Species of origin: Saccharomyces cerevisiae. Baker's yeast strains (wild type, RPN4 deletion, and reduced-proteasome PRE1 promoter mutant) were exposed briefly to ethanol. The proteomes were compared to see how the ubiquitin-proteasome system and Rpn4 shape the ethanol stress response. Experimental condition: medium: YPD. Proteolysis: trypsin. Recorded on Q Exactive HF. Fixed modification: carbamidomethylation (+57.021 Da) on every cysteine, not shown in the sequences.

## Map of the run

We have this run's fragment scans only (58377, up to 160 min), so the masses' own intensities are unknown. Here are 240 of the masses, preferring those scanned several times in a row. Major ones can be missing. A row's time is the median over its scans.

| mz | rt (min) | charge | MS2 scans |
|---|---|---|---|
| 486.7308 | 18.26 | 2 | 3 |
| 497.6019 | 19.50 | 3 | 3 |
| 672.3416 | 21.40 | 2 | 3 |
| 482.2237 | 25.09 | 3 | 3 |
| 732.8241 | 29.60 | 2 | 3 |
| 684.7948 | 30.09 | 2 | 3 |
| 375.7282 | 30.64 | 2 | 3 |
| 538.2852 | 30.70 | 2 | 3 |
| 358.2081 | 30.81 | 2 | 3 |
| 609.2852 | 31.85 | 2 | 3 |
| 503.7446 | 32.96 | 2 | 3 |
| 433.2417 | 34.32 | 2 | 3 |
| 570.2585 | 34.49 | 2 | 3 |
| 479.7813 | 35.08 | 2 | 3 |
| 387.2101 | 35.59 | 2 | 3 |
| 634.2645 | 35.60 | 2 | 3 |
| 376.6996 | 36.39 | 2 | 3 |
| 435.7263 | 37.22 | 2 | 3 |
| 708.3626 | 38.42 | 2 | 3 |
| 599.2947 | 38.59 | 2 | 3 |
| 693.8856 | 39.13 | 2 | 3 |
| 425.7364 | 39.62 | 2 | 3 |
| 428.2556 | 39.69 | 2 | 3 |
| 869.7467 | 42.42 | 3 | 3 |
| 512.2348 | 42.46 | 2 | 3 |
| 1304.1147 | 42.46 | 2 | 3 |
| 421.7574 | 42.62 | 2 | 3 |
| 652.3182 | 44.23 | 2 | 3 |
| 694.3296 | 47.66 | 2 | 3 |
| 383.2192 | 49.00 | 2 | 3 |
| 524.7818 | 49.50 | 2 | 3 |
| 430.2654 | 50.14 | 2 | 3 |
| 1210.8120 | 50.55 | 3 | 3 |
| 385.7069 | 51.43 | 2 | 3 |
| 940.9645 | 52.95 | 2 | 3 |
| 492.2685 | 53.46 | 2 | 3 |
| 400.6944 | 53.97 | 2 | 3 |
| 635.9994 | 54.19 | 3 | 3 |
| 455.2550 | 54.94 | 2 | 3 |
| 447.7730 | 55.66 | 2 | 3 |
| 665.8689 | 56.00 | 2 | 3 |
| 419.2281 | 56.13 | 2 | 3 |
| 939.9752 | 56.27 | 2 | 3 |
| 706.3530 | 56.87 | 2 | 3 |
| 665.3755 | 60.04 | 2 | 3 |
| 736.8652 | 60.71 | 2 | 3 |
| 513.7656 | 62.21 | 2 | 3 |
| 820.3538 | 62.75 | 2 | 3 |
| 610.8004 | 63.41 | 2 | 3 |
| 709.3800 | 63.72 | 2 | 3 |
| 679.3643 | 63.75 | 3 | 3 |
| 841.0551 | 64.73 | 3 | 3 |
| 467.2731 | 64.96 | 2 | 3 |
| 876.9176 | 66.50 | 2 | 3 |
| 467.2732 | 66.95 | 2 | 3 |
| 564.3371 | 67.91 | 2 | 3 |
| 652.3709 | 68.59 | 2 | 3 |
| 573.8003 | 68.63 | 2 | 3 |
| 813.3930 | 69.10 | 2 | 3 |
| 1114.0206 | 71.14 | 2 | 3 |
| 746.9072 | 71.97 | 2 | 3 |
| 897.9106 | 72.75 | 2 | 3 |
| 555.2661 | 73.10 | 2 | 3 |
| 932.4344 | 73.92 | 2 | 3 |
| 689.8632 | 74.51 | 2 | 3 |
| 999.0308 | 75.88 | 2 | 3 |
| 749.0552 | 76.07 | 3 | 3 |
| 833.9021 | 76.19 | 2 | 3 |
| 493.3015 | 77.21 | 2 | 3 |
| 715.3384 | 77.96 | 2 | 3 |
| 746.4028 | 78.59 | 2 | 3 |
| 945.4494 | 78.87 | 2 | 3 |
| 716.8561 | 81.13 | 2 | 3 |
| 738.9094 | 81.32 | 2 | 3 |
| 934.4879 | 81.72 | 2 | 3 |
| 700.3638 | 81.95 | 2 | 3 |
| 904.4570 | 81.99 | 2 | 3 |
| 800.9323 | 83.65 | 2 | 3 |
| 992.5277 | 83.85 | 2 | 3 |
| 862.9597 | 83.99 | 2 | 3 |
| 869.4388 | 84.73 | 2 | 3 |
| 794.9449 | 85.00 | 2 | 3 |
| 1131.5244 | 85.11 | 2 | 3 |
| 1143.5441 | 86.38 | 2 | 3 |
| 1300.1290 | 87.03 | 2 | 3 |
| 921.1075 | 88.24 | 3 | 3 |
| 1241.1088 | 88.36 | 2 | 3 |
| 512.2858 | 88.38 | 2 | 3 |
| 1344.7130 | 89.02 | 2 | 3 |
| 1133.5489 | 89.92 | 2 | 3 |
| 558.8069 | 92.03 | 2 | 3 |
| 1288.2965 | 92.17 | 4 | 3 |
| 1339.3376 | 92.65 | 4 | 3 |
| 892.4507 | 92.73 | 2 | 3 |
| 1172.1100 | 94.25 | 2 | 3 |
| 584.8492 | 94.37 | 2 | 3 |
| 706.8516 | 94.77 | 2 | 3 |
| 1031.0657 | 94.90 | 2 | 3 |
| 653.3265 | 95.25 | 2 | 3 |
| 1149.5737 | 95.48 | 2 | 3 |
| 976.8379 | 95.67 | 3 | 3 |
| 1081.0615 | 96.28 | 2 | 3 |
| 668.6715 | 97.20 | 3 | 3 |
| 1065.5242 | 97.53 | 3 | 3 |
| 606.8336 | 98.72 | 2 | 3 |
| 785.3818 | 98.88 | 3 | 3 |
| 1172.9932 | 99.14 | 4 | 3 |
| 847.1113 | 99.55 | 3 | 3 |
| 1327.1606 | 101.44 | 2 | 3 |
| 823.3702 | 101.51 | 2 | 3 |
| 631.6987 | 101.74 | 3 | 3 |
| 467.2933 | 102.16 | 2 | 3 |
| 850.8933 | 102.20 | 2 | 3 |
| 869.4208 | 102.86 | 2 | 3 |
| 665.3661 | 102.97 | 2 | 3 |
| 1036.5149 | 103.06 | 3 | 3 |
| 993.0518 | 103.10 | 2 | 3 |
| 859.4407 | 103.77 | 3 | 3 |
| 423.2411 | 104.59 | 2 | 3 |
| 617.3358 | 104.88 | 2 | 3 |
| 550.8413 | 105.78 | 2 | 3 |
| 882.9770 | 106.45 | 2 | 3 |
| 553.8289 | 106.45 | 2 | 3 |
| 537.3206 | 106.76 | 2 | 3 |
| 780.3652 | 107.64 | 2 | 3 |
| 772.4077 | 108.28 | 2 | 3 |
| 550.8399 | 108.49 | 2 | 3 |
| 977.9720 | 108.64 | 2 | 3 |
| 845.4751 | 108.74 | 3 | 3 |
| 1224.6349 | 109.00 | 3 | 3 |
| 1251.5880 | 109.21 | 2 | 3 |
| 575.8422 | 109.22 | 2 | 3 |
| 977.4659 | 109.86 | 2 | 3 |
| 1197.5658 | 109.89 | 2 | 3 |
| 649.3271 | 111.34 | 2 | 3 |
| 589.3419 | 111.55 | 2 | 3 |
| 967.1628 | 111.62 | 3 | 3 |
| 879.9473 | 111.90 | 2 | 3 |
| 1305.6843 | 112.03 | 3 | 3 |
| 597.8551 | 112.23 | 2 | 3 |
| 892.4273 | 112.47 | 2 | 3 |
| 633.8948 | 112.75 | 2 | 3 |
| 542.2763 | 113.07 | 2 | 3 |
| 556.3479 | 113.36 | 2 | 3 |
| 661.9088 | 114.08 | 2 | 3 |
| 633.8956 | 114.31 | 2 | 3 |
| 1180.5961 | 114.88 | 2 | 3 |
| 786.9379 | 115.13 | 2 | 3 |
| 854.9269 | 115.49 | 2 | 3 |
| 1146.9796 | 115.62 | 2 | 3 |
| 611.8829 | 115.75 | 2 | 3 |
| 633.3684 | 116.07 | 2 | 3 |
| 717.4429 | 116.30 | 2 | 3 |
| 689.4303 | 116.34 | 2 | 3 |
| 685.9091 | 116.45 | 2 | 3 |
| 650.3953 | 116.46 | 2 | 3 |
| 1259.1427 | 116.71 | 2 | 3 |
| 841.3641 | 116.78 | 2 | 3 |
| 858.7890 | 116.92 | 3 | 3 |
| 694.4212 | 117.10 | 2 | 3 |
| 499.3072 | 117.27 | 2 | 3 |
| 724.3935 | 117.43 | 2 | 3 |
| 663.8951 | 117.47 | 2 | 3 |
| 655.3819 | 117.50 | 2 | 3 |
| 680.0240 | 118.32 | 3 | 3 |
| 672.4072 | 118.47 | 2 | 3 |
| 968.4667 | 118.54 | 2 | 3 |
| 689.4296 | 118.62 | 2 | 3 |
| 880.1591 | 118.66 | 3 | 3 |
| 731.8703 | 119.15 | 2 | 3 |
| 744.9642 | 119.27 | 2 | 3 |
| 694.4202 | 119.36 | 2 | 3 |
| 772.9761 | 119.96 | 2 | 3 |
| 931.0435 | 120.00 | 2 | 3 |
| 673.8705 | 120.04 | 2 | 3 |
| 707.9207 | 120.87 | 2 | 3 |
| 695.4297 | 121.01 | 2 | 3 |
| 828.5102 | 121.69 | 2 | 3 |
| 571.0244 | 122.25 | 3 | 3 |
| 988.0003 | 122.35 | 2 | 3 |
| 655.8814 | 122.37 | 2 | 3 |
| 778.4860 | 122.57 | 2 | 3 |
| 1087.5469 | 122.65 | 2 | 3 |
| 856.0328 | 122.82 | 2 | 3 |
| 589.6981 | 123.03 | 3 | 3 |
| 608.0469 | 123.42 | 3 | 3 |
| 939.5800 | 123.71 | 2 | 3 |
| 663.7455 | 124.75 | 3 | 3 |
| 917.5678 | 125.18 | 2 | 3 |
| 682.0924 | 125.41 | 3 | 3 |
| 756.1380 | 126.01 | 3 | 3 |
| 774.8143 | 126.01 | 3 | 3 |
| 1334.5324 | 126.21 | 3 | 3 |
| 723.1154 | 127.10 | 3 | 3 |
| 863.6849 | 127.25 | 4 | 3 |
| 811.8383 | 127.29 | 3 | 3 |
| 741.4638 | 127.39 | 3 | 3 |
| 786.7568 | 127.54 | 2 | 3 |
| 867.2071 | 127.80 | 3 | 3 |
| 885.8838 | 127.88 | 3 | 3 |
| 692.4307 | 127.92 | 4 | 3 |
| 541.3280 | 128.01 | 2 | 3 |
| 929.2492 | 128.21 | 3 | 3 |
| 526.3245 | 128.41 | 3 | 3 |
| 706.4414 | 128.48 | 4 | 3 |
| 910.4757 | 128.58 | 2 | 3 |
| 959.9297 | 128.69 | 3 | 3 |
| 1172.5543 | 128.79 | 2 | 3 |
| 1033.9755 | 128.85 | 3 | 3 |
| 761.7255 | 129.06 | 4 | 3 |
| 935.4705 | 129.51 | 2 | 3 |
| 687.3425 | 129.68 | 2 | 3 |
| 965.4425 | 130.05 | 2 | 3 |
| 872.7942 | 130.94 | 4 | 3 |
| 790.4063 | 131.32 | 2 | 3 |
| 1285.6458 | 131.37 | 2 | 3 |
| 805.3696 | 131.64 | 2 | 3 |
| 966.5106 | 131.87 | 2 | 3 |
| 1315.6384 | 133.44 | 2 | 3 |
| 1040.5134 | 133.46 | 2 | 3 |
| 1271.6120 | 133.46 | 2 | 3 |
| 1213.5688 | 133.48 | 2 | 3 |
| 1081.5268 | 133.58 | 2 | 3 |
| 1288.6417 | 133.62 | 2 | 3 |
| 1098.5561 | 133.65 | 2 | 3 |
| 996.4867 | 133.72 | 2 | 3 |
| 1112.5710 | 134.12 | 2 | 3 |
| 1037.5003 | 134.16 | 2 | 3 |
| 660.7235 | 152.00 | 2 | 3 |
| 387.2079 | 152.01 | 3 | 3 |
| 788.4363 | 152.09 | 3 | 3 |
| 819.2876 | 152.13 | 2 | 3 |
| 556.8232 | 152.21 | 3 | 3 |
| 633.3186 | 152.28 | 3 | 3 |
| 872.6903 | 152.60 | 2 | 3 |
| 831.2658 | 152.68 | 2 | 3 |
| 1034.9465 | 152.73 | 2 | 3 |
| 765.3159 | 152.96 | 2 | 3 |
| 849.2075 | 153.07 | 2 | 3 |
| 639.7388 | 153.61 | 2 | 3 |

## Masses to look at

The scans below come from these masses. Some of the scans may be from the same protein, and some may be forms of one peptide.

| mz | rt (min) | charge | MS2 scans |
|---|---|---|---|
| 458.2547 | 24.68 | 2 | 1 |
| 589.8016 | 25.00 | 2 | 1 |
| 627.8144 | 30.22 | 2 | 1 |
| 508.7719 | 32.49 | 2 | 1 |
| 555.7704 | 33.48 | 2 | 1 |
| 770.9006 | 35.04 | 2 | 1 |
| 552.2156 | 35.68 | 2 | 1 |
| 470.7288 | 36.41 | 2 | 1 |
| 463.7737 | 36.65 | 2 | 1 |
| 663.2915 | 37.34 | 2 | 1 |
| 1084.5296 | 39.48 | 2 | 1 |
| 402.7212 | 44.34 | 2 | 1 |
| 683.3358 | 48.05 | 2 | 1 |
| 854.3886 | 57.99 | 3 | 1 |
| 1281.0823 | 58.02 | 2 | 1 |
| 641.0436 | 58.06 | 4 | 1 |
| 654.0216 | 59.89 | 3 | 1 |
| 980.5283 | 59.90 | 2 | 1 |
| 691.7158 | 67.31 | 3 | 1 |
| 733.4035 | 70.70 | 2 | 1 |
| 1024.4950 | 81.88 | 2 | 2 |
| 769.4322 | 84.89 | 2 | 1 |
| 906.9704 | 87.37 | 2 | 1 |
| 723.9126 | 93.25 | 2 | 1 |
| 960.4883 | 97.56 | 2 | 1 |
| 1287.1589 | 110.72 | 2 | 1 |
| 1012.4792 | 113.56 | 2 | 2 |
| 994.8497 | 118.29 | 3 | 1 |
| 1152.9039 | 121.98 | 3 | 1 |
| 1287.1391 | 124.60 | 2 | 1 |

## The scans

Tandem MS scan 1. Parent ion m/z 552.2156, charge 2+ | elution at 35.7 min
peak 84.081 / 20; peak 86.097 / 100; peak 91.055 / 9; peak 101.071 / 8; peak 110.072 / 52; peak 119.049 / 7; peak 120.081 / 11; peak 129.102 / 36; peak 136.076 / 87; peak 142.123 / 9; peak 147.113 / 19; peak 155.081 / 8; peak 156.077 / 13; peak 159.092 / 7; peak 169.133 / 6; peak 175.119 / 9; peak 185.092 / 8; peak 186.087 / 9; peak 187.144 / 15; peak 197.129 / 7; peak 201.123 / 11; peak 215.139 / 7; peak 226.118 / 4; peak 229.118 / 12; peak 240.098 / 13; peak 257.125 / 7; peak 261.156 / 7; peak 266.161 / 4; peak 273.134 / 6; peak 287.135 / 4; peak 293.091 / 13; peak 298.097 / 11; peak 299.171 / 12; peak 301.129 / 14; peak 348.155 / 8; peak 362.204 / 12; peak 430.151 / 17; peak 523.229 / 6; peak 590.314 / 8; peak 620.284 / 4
Marked peaks: no ion series assigned
Best candidate: not identified

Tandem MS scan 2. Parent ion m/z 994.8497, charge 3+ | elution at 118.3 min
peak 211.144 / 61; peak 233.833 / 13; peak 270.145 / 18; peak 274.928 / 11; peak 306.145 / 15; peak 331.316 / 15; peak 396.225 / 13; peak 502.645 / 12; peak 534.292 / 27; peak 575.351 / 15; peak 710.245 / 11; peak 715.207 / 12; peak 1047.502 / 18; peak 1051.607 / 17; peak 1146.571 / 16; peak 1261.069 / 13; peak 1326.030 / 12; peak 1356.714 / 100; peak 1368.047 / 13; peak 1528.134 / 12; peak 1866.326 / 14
Marked peaks: 575.351 y5 | 1047.502 y9 | 1146.571 y10 +V | 1356.714 y12 +PI
Best candidate: NAQNTINELLNMGVIPIVNENDTLSVR with an M+1 precursor
Estimated confidence: tentative, 60%
Next best: other - tentative, 40%

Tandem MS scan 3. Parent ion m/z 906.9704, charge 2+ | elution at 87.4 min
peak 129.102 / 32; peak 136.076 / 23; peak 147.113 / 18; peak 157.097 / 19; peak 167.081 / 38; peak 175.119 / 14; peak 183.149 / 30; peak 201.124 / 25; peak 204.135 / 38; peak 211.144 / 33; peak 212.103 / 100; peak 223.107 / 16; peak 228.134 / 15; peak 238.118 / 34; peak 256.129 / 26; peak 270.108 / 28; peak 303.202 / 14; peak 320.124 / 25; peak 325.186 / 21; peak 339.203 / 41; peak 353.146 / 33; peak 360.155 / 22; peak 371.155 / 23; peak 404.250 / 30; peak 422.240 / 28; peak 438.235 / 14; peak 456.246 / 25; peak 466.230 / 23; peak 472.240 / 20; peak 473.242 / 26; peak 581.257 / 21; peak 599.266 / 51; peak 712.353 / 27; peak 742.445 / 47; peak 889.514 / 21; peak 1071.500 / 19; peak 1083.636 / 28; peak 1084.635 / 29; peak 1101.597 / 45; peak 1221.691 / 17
Marked peaks: 147.113 y1 +K | 204.135 y2 +G | 303.202 y3 +V | 404.250 y4 +T | 742.445 y7 +PLQ | 889.514 y8 +F | 1101.597 y10 +PD | 211.144 b2 +LP | 712.353 b7 | 1071.500 b10 +PDF | 129.102 y1-H2O | 466.230 b5-H2O | 183.149 a2 | 270.108 PDG internal | 339.203 PLQ internal | 360.155 PDF internal | 371.155 PDGT internal | 473.242 DFPL internal | 599.266 PDGTLD internal
Best candidate: LPDGTLDPDFPLQTVGK
Estimated confidence: good, 90%
Next best: LPDGTDLPDFPLQTVGK - speculative, 10%
These differ by one swap of neighbours.

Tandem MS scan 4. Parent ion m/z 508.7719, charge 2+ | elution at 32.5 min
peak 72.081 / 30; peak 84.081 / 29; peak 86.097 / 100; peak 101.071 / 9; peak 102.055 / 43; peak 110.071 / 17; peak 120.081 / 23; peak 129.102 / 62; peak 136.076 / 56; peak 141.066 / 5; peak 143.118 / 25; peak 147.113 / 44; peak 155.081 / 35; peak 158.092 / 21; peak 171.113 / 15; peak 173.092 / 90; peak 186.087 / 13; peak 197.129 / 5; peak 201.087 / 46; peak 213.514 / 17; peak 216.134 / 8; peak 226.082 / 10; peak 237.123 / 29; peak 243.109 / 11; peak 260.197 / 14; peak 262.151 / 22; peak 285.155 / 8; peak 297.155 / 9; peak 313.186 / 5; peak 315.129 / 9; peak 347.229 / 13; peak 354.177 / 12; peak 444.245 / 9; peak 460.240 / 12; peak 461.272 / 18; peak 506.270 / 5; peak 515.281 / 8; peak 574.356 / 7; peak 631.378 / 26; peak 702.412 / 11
Marked peaks: 147.113 y1 +K | 260.197 y2 +I | 347.229 y3 +S | 461.272 y4 +N | 574.356 y5 +L | 631.378 y6 +G | 702.412 y7 +A | 201.087 b2 +AE | 315.129 b3 +N | 129.102 y1-H2O | 444.245 y4-NH3 | 173.092 a2 | 143.118 GL-CO internal | 158.092 NA-CO internal | 171.113 GL internal | 186.087 NA internal | 243.109 NAG internal | 285.155 GLN internal | 84.081 imm. K-NH3 | 86.097 imm. L/I | 102.055 imm. E
Best candidate: AENAGLNSIK
Estimated confidence: firm, 99%
Next best: none in contention

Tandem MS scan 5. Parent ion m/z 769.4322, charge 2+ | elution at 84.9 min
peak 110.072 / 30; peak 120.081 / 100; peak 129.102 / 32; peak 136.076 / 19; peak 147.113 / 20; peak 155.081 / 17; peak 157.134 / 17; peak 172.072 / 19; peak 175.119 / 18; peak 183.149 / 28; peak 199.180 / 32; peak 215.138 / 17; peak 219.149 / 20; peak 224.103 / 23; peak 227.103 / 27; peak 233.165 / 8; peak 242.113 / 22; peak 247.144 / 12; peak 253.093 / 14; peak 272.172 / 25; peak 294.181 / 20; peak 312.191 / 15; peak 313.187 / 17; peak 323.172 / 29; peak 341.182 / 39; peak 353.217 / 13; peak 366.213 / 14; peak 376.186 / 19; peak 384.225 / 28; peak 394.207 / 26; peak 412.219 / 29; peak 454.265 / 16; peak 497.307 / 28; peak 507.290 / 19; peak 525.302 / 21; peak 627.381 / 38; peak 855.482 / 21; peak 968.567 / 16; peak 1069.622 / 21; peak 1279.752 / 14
Marked peaks: 175.119 y1 +R | 627.381 y5 | 855.482 y7 +VE | 968.567 y8 +L | 1069.622 y9 +T | 1279.752 y11 +PI | 172.072 b2 +NG
Best candidate: NGSPITLVEPEILR
Estimated confidence: firm, 99%
Next best: none in contention

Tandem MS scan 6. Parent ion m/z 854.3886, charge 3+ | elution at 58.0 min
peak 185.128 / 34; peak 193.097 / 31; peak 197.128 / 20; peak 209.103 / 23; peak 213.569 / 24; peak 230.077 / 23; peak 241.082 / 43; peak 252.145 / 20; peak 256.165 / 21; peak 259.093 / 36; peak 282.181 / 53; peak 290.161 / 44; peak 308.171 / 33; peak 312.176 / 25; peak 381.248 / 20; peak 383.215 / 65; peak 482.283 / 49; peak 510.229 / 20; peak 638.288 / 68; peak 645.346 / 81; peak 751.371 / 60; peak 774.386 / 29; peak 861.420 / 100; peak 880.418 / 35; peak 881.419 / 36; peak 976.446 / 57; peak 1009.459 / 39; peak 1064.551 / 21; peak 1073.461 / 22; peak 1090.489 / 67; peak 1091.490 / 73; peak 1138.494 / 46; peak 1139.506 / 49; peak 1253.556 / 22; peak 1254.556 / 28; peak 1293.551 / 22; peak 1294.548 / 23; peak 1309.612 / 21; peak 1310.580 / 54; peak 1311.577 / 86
Marked peaks: 312.176 y2 +HR | 383.215 y3 +A | 482.283 y4 +V | 645.346 y5 +Y | 774.386 y6 +E | 861.420 y7 +S | 976.446 y8 +D | 1090.489 y9 +N | 1253.556 y10 +Y | 1310.580 y11 +G | 308.171 b3 +GLH | 510.229 b5 +SD | 638.288 b6 +Q | 751.371 b7 +I | 880.418 b8 +E | 1009.459 b9 +E | 1138.494 b10 +E | 1073.461 y9-NH3 | 1293.551 y11-NH3 | 290.161 b3-H2O | 209.103 AH internal | 230.077 ND internal | 241.082 EE-H2O internal | 259.093 EE internal | 881.419 b8 isotope | 1091.490 y9 isotope | 1139.506 b10 isotope | 1254.556 y10 isotope | 1294.548 y11-NH3 isotope
Best candidate: GLHSDQIEEELGYNDSEYVAHR
Estimated confidence: firm, 99%
Next best: none in contention

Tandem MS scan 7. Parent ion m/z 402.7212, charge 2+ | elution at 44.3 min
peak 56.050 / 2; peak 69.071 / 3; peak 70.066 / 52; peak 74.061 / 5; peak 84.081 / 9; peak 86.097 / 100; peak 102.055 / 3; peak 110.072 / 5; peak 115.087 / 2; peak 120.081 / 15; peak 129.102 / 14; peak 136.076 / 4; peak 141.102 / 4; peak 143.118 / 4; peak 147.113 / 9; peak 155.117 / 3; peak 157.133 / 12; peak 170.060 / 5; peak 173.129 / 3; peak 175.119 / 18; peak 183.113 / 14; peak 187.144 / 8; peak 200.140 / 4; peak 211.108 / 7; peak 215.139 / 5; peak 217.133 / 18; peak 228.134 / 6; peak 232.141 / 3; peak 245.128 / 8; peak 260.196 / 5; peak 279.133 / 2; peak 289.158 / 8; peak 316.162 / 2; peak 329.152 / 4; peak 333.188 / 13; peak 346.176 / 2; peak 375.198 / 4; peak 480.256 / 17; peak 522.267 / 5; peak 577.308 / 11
Marked peaks: 175.119 y1 +R | 232.141 y2 +G | 333.188 y3 +T | 480.256 y4 +F | 577.308 y5 +P | 289.158 y5^2+ | 346.176 y6^2+ +N | 228.134 b2 +IN | 316.162 y3-NH3 | 211.108 b2-NH3 | 200.140 a2 | 217.133 PF-CO internal | 245.128 PF internal | 70.066 imm. P | 74.061 imm. T | 86.097 imm. L/I | 120.081 imm. F
Best candidate: INPFTGR
Estimated confidence: firm, 99%
Next best: none in contention

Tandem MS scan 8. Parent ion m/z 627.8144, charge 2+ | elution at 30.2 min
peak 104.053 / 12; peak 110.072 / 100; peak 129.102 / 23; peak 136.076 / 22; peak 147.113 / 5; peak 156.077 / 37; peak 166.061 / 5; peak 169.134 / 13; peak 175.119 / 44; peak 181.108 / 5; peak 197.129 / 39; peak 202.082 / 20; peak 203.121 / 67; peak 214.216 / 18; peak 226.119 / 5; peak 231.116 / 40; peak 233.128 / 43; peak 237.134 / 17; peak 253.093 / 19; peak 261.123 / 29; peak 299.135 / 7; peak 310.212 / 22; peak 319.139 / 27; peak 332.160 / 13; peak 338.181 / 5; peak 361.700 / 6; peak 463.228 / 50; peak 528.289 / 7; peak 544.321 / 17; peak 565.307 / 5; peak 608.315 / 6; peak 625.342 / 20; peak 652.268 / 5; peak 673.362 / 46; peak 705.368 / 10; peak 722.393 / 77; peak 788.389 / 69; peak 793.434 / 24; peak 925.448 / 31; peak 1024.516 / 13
Marked peaks: 175.119 y1 +R | 544.321 y5 | 673.362 y6 +E | 788.389 y7 +D | 925.448 y8 +H | 463.228 y8^2+ | 1024.516 y9 +V | 231.116 b2 +MV | 203.121 a2 | 237.134 VH internal | 253.093 HD internal | 104.053 imm. M | 110.072 imm. H
Best candidate: MVVHDENGVVR
Estimated confidence: firm, 99%
Next best: none in contention

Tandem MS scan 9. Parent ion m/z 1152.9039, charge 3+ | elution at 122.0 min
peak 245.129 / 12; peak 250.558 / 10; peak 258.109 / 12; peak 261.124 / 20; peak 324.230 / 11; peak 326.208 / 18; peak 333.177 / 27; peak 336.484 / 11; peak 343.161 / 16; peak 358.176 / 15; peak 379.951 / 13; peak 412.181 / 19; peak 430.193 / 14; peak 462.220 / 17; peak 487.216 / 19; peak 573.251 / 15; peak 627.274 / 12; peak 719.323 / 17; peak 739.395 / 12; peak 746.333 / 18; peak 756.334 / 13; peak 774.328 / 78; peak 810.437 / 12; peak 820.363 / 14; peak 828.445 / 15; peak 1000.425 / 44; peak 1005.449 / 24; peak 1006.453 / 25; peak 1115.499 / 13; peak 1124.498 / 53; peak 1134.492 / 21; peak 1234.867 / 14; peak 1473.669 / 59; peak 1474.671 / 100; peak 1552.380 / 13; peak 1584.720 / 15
Marked peaks: 333.177 y3 +GEK | 462.220 y4 +E | 719.323 y6 +EQ | 820.363 y7 +T | 1005.449 y9 +AN | 1134.492 y10 +E | 1473.669 y13 +PEI | 430.193 b4 | 828.445 b8 | 573.251 y5-NH3 | 412.181 b4-H2O | 739.395 b7-H2O | 810.437 b8-H2O | 343.161 LND internal | 358.176 PPY internal | 487.216 PPYE internal | 1006.453 y9 isotope | 1474.671 y13 isotope
Best candidate: SLNDLLTALIGVPPYEGTEPEIEANTEQEGEK
Estimated confidence: good, 90%
Next best: none in contention

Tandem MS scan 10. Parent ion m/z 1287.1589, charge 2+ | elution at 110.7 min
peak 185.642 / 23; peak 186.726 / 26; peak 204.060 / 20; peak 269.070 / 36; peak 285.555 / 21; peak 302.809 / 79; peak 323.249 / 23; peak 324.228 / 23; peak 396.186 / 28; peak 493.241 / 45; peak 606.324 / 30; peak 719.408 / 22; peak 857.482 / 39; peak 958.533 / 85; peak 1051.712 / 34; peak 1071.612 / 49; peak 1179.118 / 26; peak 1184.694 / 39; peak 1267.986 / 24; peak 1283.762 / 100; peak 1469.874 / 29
Marked peaks: 857.482 y9 | 958.533 y10 +T | 1071.612 y11 +L | 1184.694 y12 +I | 1283.762 y13 +V | 1469.874 y15 +SV
Best candidate: AAQDSEAGDGTTSVVILTGALLGAAER
Estimated confidence: tentative, 60%
Next best: other - tentative, 40%

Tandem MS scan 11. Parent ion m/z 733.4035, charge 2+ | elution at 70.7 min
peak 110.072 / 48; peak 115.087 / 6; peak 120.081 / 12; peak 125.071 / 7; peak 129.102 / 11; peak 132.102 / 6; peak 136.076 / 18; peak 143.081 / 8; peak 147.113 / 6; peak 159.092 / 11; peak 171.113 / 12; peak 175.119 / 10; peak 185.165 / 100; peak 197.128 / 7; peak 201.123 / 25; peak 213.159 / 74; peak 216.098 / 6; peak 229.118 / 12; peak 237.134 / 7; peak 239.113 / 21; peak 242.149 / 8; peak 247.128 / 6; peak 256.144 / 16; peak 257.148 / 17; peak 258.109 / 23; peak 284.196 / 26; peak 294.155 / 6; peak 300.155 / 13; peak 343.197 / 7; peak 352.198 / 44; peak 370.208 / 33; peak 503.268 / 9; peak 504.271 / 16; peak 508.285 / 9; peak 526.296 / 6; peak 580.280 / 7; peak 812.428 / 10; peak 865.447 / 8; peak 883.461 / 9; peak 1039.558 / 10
Marked peaks: 132.102 y1 +L | 370.208 y3 +HT | 526.296 y5 +GV | 812.428 y8 +TNA | 883.461 y9 +A | 213.159 b2 +LV | 284.196 b3 +A | 352.198 y3-H2O | 508.285 y5-H2O | 865.447 y9-H2O | 185.165 a2 | 115.087 AA-CO internal | 143.081 AA internal | 171.113 VA internal | 201.123 DL-CO internal | 216.098 TN internal | 229.118 DL internal | 237.134 VH internal | 239.113 HT internal | 242.149 VAA internal | 258.109 AAD internal | 294.155 GVH internal | 300.155 ADL internal | 110.072 imm. H
Best candidate: LVAADLATNAGVHTL
Estimated confidence: firm, 99%
Next best: none in contention

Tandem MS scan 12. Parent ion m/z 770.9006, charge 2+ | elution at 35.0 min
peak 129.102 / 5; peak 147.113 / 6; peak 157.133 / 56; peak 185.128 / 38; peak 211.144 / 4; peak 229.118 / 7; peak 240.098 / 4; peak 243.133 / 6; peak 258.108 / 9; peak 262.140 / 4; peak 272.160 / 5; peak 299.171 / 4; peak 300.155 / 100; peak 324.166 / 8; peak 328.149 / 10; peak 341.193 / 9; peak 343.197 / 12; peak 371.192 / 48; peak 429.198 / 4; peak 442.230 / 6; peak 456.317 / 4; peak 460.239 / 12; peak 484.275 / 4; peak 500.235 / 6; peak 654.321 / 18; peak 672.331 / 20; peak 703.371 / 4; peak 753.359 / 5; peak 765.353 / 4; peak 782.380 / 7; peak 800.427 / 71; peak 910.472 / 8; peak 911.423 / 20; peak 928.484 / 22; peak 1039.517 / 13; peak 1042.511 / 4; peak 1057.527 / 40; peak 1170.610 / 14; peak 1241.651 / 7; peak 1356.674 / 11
Marked peaks: 147.113 y1 +K | 1241.651 y11 | 1356.674 y12 +D | 185.128 b2 +IA | 300.155 b3 +D | 429.198 b4 +E | 1042.511 b10 | 1170.610 b11 +K | 129.102 y1-H2O | 157.133 a2 | 272.160 a3 | 211.144 PL internal
Best candidate: IADETTPLNSKHSK
Estimated confidence: firm, 99%
Next best: none in contention

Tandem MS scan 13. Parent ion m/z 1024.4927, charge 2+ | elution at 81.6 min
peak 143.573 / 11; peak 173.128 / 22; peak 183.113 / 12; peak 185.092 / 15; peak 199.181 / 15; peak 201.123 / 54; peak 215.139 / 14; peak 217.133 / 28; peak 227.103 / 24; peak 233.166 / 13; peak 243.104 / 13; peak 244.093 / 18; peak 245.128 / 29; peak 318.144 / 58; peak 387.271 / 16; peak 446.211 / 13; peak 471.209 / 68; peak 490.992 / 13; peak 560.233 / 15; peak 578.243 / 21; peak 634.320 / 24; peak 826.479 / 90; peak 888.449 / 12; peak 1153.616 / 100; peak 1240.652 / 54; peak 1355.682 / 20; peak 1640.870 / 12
Marked peaks: 387.271 y3 +LVR | 826.479 y7 | 1153.616 y10 +PTE | 1240.652 y11 +S | 1355.682 y12 +D | 318.144 b3-H2O | 185.092 SP internal | 227.103 EP internal | 244.093 NE internal
Best candidate: TSFLEDDSPTEPVNELVR
Estimated confidence: good, 90%
Next best: none in contention

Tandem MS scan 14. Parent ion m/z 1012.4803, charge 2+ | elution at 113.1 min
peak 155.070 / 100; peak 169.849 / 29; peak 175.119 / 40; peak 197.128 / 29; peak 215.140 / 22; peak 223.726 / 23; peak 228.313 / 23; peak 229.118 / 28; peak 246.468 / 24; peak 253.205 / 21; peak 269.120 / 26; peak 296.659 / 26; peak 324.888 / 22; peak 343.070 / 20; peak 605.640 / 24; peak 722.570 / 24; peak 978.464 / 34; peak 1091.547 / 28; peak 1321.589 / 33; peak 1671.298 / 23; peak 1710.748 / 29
Marked peaks: 175.119 y1 +R | 978.464 y8 | 1091.547 y9 +I | 1321.589 y11 +DD | 229.118 b2 +LD
Best candidate: LDFDIVDDIGNQVFEER
Estimated confidence: good, 90%
Next best: none in contention

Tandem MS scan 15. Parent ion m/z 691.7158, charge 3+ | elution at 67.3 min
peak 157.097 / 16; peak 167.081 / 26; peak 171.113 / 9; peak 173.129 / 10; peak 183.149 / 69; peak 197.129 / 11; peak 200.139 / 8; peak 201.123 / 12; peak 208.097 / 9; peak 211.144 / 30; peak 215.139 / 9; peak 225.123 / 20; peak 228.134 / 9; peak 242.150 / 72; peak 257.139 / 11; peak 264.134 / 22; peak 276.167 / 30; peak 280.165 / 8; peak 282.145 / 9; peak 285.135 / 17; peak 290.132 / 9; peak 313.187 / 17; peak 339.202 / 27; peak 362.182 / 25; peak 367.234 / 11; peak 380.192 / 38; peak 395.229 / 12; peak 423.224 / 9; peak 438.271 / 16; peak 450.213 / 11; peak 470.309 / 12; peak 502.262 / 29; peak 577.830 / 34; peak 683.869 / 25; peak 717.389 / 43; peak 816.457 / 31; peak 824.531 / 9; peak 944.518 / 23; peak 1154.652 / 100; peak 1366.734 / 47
Marked peaks: 276.167 y2 +TR | 502.262 y4 +PE | 717.389 y6 +SK | 816.457 y7 +V | 944.518 y8 +Q | 1154.652 y10 +PL | 577.830 y10^2+ | 1366.734 y12 +PD | 683.869 y12^2+ | 242.150 b2 +LQ | 313.187 b3 +A | 225.123 b2-NH3 | 183.149 PI-CO internal | 200.139 QV-CO internal | 211.144 PI internal | 228.134 QV internal | 264.134 PSP-H2O internal | 282.145 PSP internal | 339.202 PLQ internal | 395.229 PSPI internal | 423.224 PIPD internal | 438.271 PLQV internal
Best candidate: LQAPSPIPDPLQVSKPETR
Estimated confidence: firm, 99%
Next best: none in contention

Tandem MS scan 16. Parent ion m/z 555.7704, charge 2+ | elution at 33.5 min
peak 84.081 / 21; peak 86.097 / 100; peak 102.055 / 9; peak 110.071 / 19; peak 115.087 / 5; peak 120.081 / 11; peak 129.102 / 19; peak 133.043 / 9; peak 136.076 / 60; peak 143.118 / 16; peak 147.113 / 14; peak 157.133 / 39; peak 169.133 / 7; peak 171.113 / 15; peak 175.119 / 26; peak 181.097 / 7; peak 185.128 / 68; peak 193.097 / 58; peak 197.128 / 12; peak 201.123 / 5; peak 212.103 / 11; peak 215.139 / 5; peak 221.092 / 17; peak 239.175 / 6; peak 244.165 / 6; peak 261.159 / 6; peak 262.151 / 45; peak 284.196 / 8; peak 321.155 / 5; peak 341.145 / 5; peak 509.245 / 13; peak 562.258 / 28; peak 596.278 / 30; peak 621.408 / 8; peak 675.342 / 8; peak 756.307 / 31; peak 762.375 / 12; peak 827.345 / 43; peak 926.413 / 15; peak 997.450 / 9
Marked peaks: 175.119 y1 +R | 509.245 y5 | 596.278 y6 +S | 756.307 y7 +C | 827.345 y8 +A | 926.413 y9 +V | 997.450 y10 +A | 185.128 b2 +IA | 284.196 b3 +V | 321.155 y2-NH3 | 157.133 a2 | 143.118 AV-CO internal | 171.113 AV internal | 193.097 GY-CO internal | 221.092 GY internal | 86.097 imm. L/I | 133.043 imm. C(cam) | 136.076 imm. Y
Best candidate: IAVACSGGGYR
Estimated confidence: firm, 98%
Next best: none in contention

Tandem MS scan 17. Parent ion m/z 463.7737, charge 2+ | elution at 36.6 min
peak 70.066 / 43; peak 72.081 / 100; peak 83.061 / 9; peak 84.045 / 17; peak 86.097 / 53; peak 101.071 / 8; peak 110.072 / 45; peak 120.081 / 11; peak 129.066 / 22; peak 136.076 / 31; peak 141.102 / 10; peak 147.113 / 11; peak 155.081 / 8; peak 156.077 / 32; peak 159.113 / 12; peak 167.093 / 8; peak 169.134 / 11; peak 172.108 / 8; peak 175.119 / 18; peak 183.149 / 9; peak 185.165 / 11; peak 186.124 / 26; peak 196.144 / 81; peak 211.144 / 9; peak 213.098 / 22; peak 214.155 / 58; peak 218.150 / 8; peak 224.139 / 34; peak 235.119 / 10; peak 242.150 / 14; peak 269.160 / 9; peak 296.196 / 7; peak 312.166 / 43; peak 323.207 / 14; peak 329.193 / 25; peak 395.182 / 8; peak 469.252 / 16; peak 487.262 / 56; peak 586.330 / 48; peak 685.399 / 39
Marked peaks: 175.119 y1 +R | 586.330 y5 | 685.399 y6 +V | 129.066 b2 +GA | 242.150 b3 +L | 224.139 b3-H2O | 323.207 b4-H2O | 101.071 a2 | 214.155 a3 | 70.066 imm. P | 72.081 imm. V | 84.045 imm. E-H2O | 86.097 imm. L/I
Best candidate: GALVKPEGR
Estimated confidence: good, 95%
Next best: none in contention

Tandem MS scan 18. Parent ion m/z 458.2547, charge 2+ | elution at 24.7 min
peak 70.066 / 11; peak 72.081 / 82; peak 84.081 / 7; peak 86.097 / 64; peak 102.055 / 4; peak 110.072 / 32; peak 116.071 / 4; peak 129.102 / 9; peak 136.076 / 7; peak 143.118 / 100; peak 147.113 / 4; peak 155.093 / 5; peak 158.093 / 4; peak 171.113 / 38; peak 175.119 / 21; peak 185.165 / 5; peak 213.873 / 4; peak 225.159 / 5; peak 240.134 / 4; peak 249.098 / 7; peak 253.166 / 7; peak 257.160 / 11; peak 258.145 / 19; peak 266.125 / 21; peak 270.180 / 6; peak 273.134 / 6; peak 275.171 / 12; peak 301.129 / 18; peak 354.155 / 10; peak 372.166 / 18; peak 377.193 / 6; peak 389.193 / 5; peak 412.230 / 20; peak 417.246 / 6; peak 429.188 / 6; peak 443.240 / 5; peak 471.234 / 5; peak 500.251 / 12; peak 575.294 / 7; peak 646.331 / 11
Marked peaks: 147.113 y1 +K | 275.171 y2 +Q | 412.230 y3 +H | 575.294 y4 +Y | 646.331 y5 +A | 171.113 b2 +GL | 270.180 b3 +V | 129.102 y1-H2O | 257.160 y2-H2O | 258.145 y2-NH3 | 143.118 a2 | 266.125 HQ internal | 273.134 YH-CO internal | 301.129 YH internal | 372.166 AYH internal | 429.188 YHQ internal | 471.234 VAYH internal | 72.081 imm. V | 84.081 imm. K-NH3 | 86.097 imm. L/I | 110.072 imm. H | 136.076 imm. Y
Best candidate: GLVAYHQK
Estimated confidence: firm, 99%
Next best: none in contention

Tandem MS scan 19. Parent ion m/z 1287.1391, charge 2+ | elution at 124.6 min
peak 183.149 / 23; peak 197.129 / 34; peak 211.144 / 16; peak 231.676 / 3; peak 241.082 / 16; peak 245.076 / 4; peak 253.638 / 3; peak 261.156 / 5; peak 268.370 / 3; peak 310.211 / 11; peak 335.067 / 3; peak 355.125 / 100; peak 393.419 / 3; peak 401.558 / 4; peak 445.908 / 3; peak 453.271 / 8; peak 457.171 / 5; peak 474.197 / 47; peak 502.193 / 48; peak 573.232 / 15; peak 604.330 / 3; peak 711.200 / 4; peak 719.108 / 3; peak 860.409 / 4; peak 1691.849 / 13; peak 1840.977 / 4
Marked peaks: 261.156 y2 +NK | 604.330 y5 +ETI | 1691.849 y14 | 241.082 b2 +(pyro)-QE | 355.125 b3 +N | 502.193 b4 +F | 573.232 b5 +A | 474.197 a4 | 183.149 LP-CO internal | 197.129 PV internal | 211.144 LP internal | 245.076 ED internal | 310.211 PVL internal | 453.271 PIIE internal
Best candidate: (pyro)-QENFAPVLPIIEYEDLDETINK
Estimated confidence: good, 90%
Next best: none in contention

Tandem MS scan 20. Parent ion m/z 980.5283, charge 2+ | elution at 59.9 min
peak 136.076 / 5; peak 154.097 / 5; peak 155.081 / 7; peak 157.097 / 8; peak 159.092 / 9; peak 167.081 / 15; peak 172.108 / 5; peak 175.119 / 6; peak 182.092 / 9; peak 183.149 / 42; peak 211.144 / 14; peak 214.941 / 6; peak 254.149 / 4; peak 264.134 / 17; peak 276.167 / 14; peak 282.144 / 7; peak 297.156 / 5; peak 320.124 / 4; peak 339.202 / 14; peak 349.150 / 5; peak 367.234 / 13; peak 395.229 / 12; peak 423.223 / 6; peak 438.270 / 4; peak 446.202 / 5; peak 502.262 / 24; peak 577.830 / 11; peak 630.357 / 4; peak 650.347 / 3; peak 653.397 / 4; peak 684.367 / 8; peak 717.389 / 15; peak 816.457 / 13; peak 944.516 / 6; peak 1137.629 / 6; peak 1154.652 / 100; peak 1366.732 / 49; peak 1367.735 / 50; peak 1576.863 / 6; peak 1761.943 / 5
Relative to scan 15, the neutral mass is about 113.08 Da lighter. Recurring here: that scan's y2, y4, y6, y7, y8, y10, y10^2+ and y12.
Marked peaks: 175.119 y1 +R | 276.167 y2 +T | 502.262 y4 +PE | 630.357 y5 +K | 717.389 y6 +S | 816.457 y7 +V | 944.516 y8 +Q | 1154.652 y10 +PL | 577.830 y10^2+ | 1366.732 y12 +PD | 1576.863 y14 +PI | 297.156 b3 +QAP | 1137.629 y10-NH3 | 182.092 b2-H2O | 172.108 a2 | 183.149 PI-CO internal | 211.144 PI internal | 264.134 PSP-H2O internal | 282.144 PSP internal | 339.202 PLQ internal | 395.229 PSPI internal | 423.223 PIPD internal | 438.270 PLQV internal | 650.347 PDPLQV internal | 653.397 PLQVSK internal | 1367.735 y12 isotope
Best candidate: QAPSPIPDPLQVSKPETR
Estimated confidence: firm, 99%
Next best: none in contention

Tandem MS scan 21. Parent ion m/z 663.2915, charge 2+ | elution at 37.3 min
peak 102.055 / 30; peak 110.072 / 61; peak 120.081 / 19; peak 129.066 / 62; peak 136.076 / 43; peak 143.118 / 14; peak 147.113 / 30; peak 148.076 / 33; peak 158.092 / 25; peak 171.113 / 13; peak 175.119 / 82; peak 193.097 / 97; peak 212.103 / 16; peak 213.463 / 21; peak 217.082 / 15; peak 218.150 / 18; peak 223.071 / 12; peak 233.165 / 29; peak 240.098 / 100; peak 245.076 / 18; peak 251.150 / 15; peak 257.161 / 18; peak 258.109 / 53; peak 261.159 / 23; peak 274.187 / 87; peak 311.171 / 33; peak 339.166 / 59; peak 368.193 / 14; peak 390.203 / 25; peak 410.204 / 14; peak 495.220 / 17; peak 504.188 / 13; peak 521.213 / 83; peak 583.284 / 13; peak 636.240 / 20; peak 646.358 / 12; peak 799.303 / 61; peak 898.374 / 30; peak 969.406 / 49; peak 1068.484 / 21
Marked peaks: 175.119 y1 +R | 521.213 y4 +CGE | 636.240 y5 +D | 799.303 y6 +Y | 898.374 y7 +V | 969.406 y8 +A | 1068.484 y9 +V | 258.109 b2 +EQ | 158.092 y1-NH3 | 504.188 y4-NH3 | 240.098 b2-H2O | 339.166 b3-H2O | 410.204 b4-H2O | 102.055 a1 | 143.118 VA-CO internal | 171.113 VA internal | 136.076 imm. Y
Best candidate: EQVAVYDCGER
Estimated confidence: firm, 99%
Next best: none in contention

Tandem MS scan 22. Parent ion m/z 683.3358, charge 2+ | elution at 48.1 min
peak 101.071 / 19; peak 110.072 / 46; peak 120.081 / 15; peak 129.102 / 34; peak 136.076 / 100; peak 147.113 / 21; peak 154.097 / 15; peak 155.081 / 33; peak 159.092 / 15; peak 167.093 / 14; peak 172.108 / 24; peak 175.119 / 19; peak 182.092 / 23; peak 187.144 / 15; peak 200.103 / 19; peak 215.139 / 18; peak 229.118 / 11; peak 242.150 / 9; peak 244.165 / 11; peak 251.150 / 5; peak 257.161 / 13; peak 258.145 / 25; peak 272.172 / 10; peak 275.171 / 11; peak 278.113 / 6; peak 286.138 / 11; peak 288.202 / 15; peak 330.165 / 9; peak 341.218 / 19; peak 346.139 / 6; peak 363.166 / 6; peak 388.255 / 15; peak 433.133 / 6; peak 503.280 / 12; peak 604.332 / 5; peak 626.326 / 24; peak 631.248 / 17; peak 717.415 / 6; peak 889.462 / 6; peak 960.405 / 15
Marked peaks: 147.113 y1 +K | 275.171 y2 +Q | 388.255 y3 +L | 503.280 y4 +D | 604.332 y5 +T | 717.415 y6 +L | 889.462 y8 +GD | 200.103 b2 +QA | 363.166 b3 +Y | 129.102 y1-H2O | 257.161 y2-H2O | 258.145 y2-NH3 | 182.092 b2-H2O | 346.139 b3-NH3 | 631.248 b6-H2O | 960.405 b9-H2O | 101.071 a1 | 172.108 a2 | 187.144 LT-CO internal | 215.139 LT internal | 229.118 DL internal | 242.150 LQ internal | 278.113 YN internal | 286.138 GDL internal | 330.165 DLT internal | 136.076 imm. Y
Best candidate: QAYNGDLTDLQK
Estimated confidence: firm, 99%
Next best: none in contention

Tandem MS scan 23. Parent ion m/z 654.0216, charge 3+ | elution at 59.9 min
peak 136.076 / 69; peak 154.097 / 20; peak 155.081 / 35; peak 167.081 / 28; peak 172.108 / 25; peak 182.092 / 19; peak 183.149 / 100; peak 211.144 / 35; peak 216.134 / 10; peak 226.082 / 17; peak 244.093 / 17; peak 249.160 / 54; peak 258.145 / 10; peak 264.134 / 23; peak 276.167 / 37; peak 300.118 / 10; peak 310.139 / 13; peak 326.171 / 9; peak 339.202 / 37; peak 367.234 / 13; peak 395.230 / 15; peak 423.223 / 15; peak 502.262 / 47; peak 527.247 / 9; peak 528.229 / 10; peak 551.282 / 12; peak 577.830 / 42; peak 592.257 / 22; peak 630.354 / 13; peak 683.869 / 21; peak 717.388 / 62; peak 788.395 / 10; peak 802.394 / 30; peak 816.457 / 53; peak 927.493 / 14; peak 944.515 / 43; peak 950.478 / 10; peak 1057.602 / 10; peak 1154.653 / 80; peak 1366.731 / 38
Same neutral mass as scan 20, at another charge and at about the same time. Recurring here: that scan's y4, y5, y6, y7, y8, y10, y10^2+ and y12.
Marked peaks: 276.167 y2 +TR | 502.262 y4 +PE | 630.354 y5 +K | 717.388 y6 +S | 816.457 y7 +V | 944.515 y8 +Q | 1057.602 y9 +L | 1154.653 y10 +P | 577.830 y10^2+ | 1366.731 y12 +PD | 683.869 y12^2+ | 927.493 y8-NH3 | 182.092 b2-H2O | 788.395 b8-H2O | 172.108 a2 | 183.149 PI-CO internal | 211.144 PI internal | 216.134 SK internal | 310.139 PDP internal | 326.171 IPD internal | 339.202 PLQ internal | 395.230 PSPI internal | 423.223 PIPD internal | 551.282 PDPLQ internal
Best candidate: QAPSPIPDPLQVSKPETR
Estimated confidence: firm, 99%
Next best: none in contention

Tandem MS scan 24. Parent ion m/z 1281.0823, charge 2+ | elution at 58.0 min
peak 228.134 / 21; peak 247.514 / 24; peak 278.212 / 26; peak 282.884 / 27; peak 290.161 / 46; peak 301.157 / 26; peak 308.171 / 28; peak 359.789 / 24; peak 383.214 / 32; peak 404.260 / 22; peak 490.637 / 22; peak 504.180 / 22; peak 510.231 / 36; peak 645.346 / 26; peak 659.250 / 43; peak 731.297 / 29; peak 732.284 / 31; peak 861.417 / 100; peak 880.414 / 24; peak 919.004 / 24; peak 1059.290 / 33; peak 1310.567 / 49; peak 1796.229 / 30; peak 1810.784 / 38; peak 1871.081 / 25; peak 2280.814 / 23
The same neutral mass as scan 6, at another charge and at about the same time. Shared peaks include that scan's b3, b5, b8, y3, y5, y7 and y11.
Marked peaks: 383.214 y3 +AHR | 645.346 y5 +YV | 861.417 y7 +SE | 1310.567 y11 | 1810.784 y15 | 308.171 b3 +GLH | 510.231 b5 +SD | 880.414 b8 +QIE | 290.161 b3-H2O
Best candidate: GLHSDQIEEELGYNDSEYVAHR
Estimated confidence: good, 90%
Next best: none in contention

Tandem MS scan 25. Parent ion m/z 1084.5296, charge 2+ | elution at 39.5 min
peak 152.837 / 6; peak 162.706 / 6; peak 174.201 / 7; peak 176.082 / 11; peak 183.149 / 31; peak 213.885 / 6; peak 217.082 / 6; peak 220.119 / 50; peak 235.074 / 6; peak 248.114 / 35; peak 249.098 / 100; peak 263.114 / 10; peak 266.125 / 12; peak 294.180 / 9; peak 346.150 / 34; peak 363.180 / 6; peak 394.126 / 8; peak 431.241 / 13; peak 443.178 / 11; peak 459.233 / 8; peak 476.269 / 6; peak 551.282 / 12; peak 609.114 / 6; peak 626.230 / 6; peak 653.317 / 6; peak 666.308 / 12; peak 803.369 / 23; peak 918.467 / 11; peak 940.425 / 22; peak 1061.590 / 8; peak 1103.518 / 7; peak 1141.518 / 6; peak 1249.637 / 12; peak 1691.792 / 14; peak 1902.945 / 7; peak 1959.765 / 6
Marked peaks: 294.180 y2 +FK | 551.282 y5 +AGE | 666.308 y6 +D | 803.369 y7 +H | 940.425 y8 +H | 1249.637 y11 +PLV | 1691.792 y15 | 266.125 b2 +QH | 363.180 b3 +P | 476.269 b4 +L | 248.114 b2-H2O | 249.098 b2-NH3 | 346.150 b3-NH3 | 459.233 b4-NH3 | 217.082 SE internal | 443.178 PSEE internal | 653.317 PLPSEE internal
Best candidate: QHPLPSEEPLVHHDAGEFK with an M+1 precursor
Estimated confidence: firm, 99%
Next best: none in contention

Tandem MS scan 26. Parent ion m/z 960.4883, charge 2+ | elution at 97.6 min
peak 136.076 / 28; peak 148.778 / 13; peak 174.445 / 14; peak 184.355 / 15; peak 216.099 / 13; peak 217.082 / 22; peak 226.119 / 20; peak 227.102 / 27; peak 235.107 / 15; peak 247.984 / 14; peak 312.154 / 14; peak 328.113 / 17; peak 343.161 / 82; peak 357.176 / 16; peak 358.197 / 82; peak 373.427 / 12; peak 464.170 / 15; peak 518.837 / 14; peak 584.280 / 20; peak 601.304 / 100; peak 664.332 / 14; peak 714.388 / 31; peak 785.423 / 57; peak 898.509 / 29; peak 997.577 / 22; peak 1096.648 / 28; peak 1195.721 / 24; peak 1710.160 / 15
Marked peaks: 601.304 y6 | 714.388 y7 +L | 785.423 y8 +A | 898.509 y9 +L | 997.577 y10 +V | 1096.648 y11 +V | 1195.721 y12 +V | 217.082 b2 +DT | 584.280 y6-NH3 | 328.113 b3-H2O | 226.119 PGA internal | 136.076 imm. Y
Best candidate: DTEDTYVVVLALPGANSR
Estimated confidence: good, 90%
Next best: none in contention

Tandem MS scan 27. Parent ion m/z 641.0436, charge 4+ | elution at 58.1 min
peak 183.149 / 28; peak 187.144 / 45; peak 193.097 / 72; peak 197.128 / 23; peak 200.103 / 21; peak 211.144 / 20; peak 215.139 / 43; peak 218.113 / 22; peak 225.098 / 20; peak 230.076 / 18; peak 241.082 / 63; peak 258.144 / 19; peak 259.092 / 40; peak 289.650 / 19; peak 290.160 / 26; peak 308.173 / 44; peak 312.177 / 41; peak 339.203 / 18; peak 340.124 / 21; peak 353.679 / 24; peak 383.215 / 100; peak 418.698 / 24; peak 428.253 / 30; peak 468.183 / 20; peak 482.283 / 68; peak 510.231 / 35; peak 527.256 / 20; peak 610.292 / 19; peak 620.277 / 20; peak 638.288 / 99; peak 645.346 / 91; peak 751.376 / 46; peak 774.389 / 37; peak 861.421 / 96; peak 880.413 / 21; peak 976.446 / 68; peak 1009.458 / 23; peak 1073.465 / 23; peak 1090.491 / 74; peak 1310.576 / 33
The same neutral mass as scan 6, in a different charge state and at about the same time. Recurring here: scan 6's y3, y4, y5, y6, y7, y8, y9 and y11.
Marked peaks: 312.177 y2 +HR | 383.215 y3 +A | 482.283 y4 +V | 645.346 y5 +Y | 774.389 y6 +E | 861.421 y7 +S | 976.446 y8 +D | 1090.491 y9 +N | 1310.576 y11 +GY | 308.173 b3 +GLH | 510.231 b5 +SD | 638.288 b6 +Q | 751.376 b7 +I | 880.413 b8 +E | 1009.458 b9 +E | 1073.465 y9-NH3 | 290.160 b3-H2O | 620.277 b6-H2O | 610.292 a6 | 225.098 HS internal | 230.076 ND internal | 241.082 EE-H2O internal | 259.092 EE internal | 340.124 HSD internal | 468.183 HSDQ internal
Best candidate: GLHSDQIEEELGYNDSEYVAHR
Estimated confidence: firm, 99%
Next best: none in contention

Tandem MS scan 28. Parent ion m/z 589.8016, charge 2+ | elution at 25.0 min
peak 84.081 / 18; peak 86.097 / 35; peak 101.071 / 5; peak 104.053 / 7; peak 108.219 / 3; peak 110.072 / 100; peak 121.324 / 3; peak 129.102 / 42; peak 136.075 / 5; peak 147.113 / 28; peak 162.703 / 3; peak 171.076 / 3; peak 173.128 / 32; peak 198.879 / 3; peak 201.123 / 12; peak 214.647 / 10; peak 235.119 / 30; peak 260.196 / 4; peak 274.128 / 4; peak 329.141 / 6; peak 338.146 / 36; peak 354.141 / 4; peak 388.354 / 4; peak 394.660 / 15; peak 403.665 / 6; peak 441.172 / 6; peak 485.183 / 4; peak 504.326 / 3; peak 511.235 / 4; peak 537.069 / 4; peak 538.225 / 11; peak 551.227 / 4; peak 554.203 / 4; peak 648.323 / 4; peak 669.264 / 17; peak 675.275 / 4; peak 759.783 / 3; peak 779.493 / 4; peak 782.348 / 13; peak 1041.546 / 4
Marked peaks: 147.113 y1 +K | 260.196 y2 +I | 504.326 y4 +ML | 1041.546 y9 | 235.119 b2 +HP | 675.275 b6 | 338.146 b6^2+ | 403.665 b7^2+ +M | 129.102 y1-H2O | 329.141 b6-H2O^2+ | 394.660 b7-H2O^2+ | 354.141 SHE internal | 441.172 SSHE internal | 485.183 SHEM internal | 511.235 HEML internal | 538.225 PSSHE internal | 669.264 PSSHEM internal | 84.081 imm. K-NH3 | 86.097 imm. L/I | 104.053 imm. M | 110.072 imm. H
Best candidate: HPSSHEMLIK
Estimated confidence: firm, 98%
Next best: none in contention

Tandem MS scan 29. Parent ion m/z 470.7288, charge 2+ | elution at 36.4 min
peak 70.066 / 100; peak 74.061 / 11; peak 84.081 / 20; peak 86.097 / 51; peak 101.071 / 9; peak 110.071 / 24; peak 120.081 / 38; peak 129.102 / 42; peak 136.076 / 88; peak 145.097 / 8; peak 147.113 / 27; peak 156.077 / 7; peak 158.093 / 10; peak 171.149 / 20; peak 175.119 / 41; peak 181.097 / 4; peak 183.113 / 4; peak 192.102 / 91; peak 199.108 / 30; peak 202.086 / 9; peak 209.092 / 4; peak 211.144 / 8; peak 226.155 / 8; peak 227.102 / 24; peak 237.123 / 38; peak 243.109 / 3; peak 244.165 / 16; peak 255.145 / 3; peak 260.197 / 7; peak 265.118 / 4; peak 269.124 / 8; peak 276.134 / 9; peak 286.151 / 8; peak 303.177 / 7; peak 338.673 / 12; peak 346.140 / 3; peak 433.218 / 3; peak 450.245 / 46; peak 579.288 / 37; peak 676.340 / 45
Marked peaks: 175.119 y1 +R | 303.177 y2 +Q | 450.245 y3 +F | 579.288 y4 +E | 676.340 y5 +P | 338.673 y5^2+ | 265.118 b2 +YT | 158.093 y1-NH3 | 286.151 y2-NH3 | 433.218 y3-NH3 | 237.123 a2 | 181.097 TP-H2O internal | 199.108 TP internal | 209.092 PE-H2O internal | 227.102 PE internal | 276.134 FQ internal | 70.066 imm. P | 74.061 imm. T | 101.071 imm. Q | 120.081 imm. F | 136.076 imm. Y
Best candidate: YTPEFQR
Estimated confidence: firm, 99%
Next best: none in contention

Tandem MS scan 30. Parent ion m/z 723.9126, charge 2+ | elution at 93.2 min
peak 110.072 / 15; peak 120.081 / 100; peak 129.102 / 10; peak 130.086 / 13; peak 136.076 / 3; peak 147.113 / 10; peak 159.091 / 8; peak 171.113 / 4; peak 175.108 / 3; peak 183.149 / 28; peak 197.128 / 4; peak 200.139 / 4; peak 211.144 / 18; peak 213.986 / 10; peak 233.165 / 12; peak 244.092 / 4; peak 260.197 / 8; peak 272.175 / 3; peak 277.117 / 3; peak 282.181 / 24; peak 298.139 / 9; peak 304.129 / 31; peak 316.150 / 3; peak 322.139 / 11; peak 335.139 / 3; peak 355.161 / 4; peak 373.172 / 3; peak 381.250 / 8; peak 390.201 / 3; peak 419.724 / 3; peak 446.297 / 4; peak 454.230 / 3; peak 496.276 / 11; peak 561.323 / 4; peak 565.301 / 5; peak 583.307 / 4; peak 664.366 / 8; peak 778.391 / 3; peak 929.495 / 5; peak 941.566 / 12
Marked peaks: 147.113 y1 +K | 260.197 y2 +L | 446.297 y4 +SV | 561.323 y5 +D | 941.566 y9 | 322.139 b3 +SSF | 129.102 y1-H2O | 130.086 y1-NH3 | 304.129 b3-H2O | 171.113 AV internal | 183.149 PL-CO internal | 211.144 PL internal | 282.181 LAP internal | 373.172 AVDS internal | 381.250 PLAV internal | 496.276 PLAVD internal | 583.307 PLAVDS internal | 120.081 imm. F
Best candidate: SSFLAPLAVDSVLK
Estimated confidence: good, 90%
Next best: none in contention

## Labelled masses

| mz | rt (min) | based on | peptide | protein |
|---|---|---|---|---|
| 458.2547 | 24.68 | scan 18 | GLVAYHQK | RPS16A |
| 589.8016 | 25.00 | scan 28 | HPSSHEMLIK | HSP42 |
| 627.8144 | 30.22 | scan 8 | MVVHDENGVVR | SMF3 |
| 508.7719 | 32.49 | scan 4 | AENAGLNSIK | CCT4 |
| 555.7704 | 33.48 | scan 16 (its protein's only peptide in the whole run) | IAVACSGGGYR | PLB1 (rests on one peptide) |
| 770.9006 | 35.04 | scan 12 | IADETTPLNSKHSK | SMF3 |
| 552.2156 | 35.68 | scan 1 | unassigned | - |
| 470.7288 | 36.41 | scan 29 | YTPEFQR | PRP43 |
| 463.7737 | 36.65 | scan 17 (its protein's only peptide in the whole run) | GALVKPEGR | Uncharacterized protein (A6ZV24) (rests on one peptide) |
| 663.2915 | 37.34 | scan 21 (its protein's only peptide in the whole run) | EQVAVYDCGER | MAK11 (rests on one peptide) |
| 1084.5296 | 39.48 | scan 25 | QHPLPSEEPLVHHDAGEFK with an M+1 precursor | PRP43 |
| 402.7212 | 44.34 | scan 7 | INPFTGR | PRP43 |
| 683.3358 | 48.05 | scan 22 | QAYNGDLTDLQK | PRO1 |
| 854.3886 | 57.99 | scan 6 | GLHSDQIEEELGYNDSEYVAHR | PRO1 |
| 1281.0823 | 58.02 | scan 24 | GLHSDQIEEELGYNDSEYVAHR | PRO1 |
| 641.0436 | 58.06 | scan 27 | GLHSDQIEEELGYNDSEYVAHR | PRO1 |
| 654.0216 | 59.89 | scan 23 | QAPSPIPDPLQVSKPETR | HSP42 |
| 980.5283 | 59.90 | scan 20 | QAPSPIPDPLQVSKPETR | HSP42 |
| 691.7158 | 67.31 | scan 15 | LQAPSPIPDPLQVSKPETR | HSP42 |
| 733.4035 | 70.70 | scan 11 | LVAADLATNAGVHTL | PRO1 |
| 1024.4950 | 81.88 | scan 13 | TSFLEDDSPTEPVNELVR | MSH2 |
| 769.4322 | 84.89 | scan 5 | NGSPITLVEPEILR | RPS16A |
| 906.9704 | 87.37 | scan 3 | LPDGTLDPDFPLQTVGK | PRO1 |
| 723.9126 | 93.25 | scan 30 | SSFLAPLAVDSVLK | CCT4 |
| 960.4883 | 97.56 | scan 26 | DTEDTYVVVLALPGANSR | HSP42 |
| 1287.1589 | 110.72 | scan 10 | AAQDSEAGDGTTSVVILTGALLGAAER (uncertain) | CCT4, if the peptide is right |
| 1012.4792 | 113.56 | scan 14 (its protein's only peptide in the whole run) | LDFDIVDDIGNQVFEER | PIK1 (rests on one peptide) |
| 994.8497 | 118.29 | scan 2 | NAQNTINELLNMGVIPIVNENDTLSVR with an M+1 precursor (uncertain) | PRO1, if the peptide is right |
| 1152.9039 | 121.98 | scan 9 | SLNDLLTALIGVPPYEGTEPEIEANTEQEGEK | HSP42 |
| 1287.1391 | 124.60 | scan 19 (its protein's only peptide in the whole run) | (pyro)-QENFAPVLPIIEYEDLDETINK | HFD1 (rests on one peptide) |

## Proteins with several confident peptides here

- Scans 3, 6, 11, 22, 24 and 27: 4 peptides of Glutamate 5-kinase (PRO1, P32264). These scans cover residues 226-240, 270-281, 368-384 and 399-420 of its 428 residues. Scan 2 may belong here too.
- Scans 4 and 30: 2 peptides of T-complex protein 1 subunit delta (CCT4, P39078). These scans cover residues 167-180 and 455-464 of its 528 residues. Scan 10 may belong here too.
- Scans 5 and 18: 2 peptides of Small ribosomal subunit protein uS9A (RPS16A, P0CX51). These scans cover residues 32-45 and 88-95 of its 143 residues.
- Scans 7, 25 and 29: 3 peptides of Pre-mRNA-splicing factor ATP-dependent RNA helicase PRP43 (PRP43, P53131). These scans cover residues 33-51, 71-77 and 278-284 of its 767 residues.
- Scans 8 and 12: 2 peptides of Iron transporter SMF3 (SMF3, Q12078). These scans cover residues 402-412 and 420-433 of its 473 residues.
- Scans 9, 15, 20, 23, 26 and 28: 5 peptides of Heat shock protein 42 (HSP42, Q12329). These scans cover residues 141-172, 219-237, 250-267 and 274-283 of its 375 residues.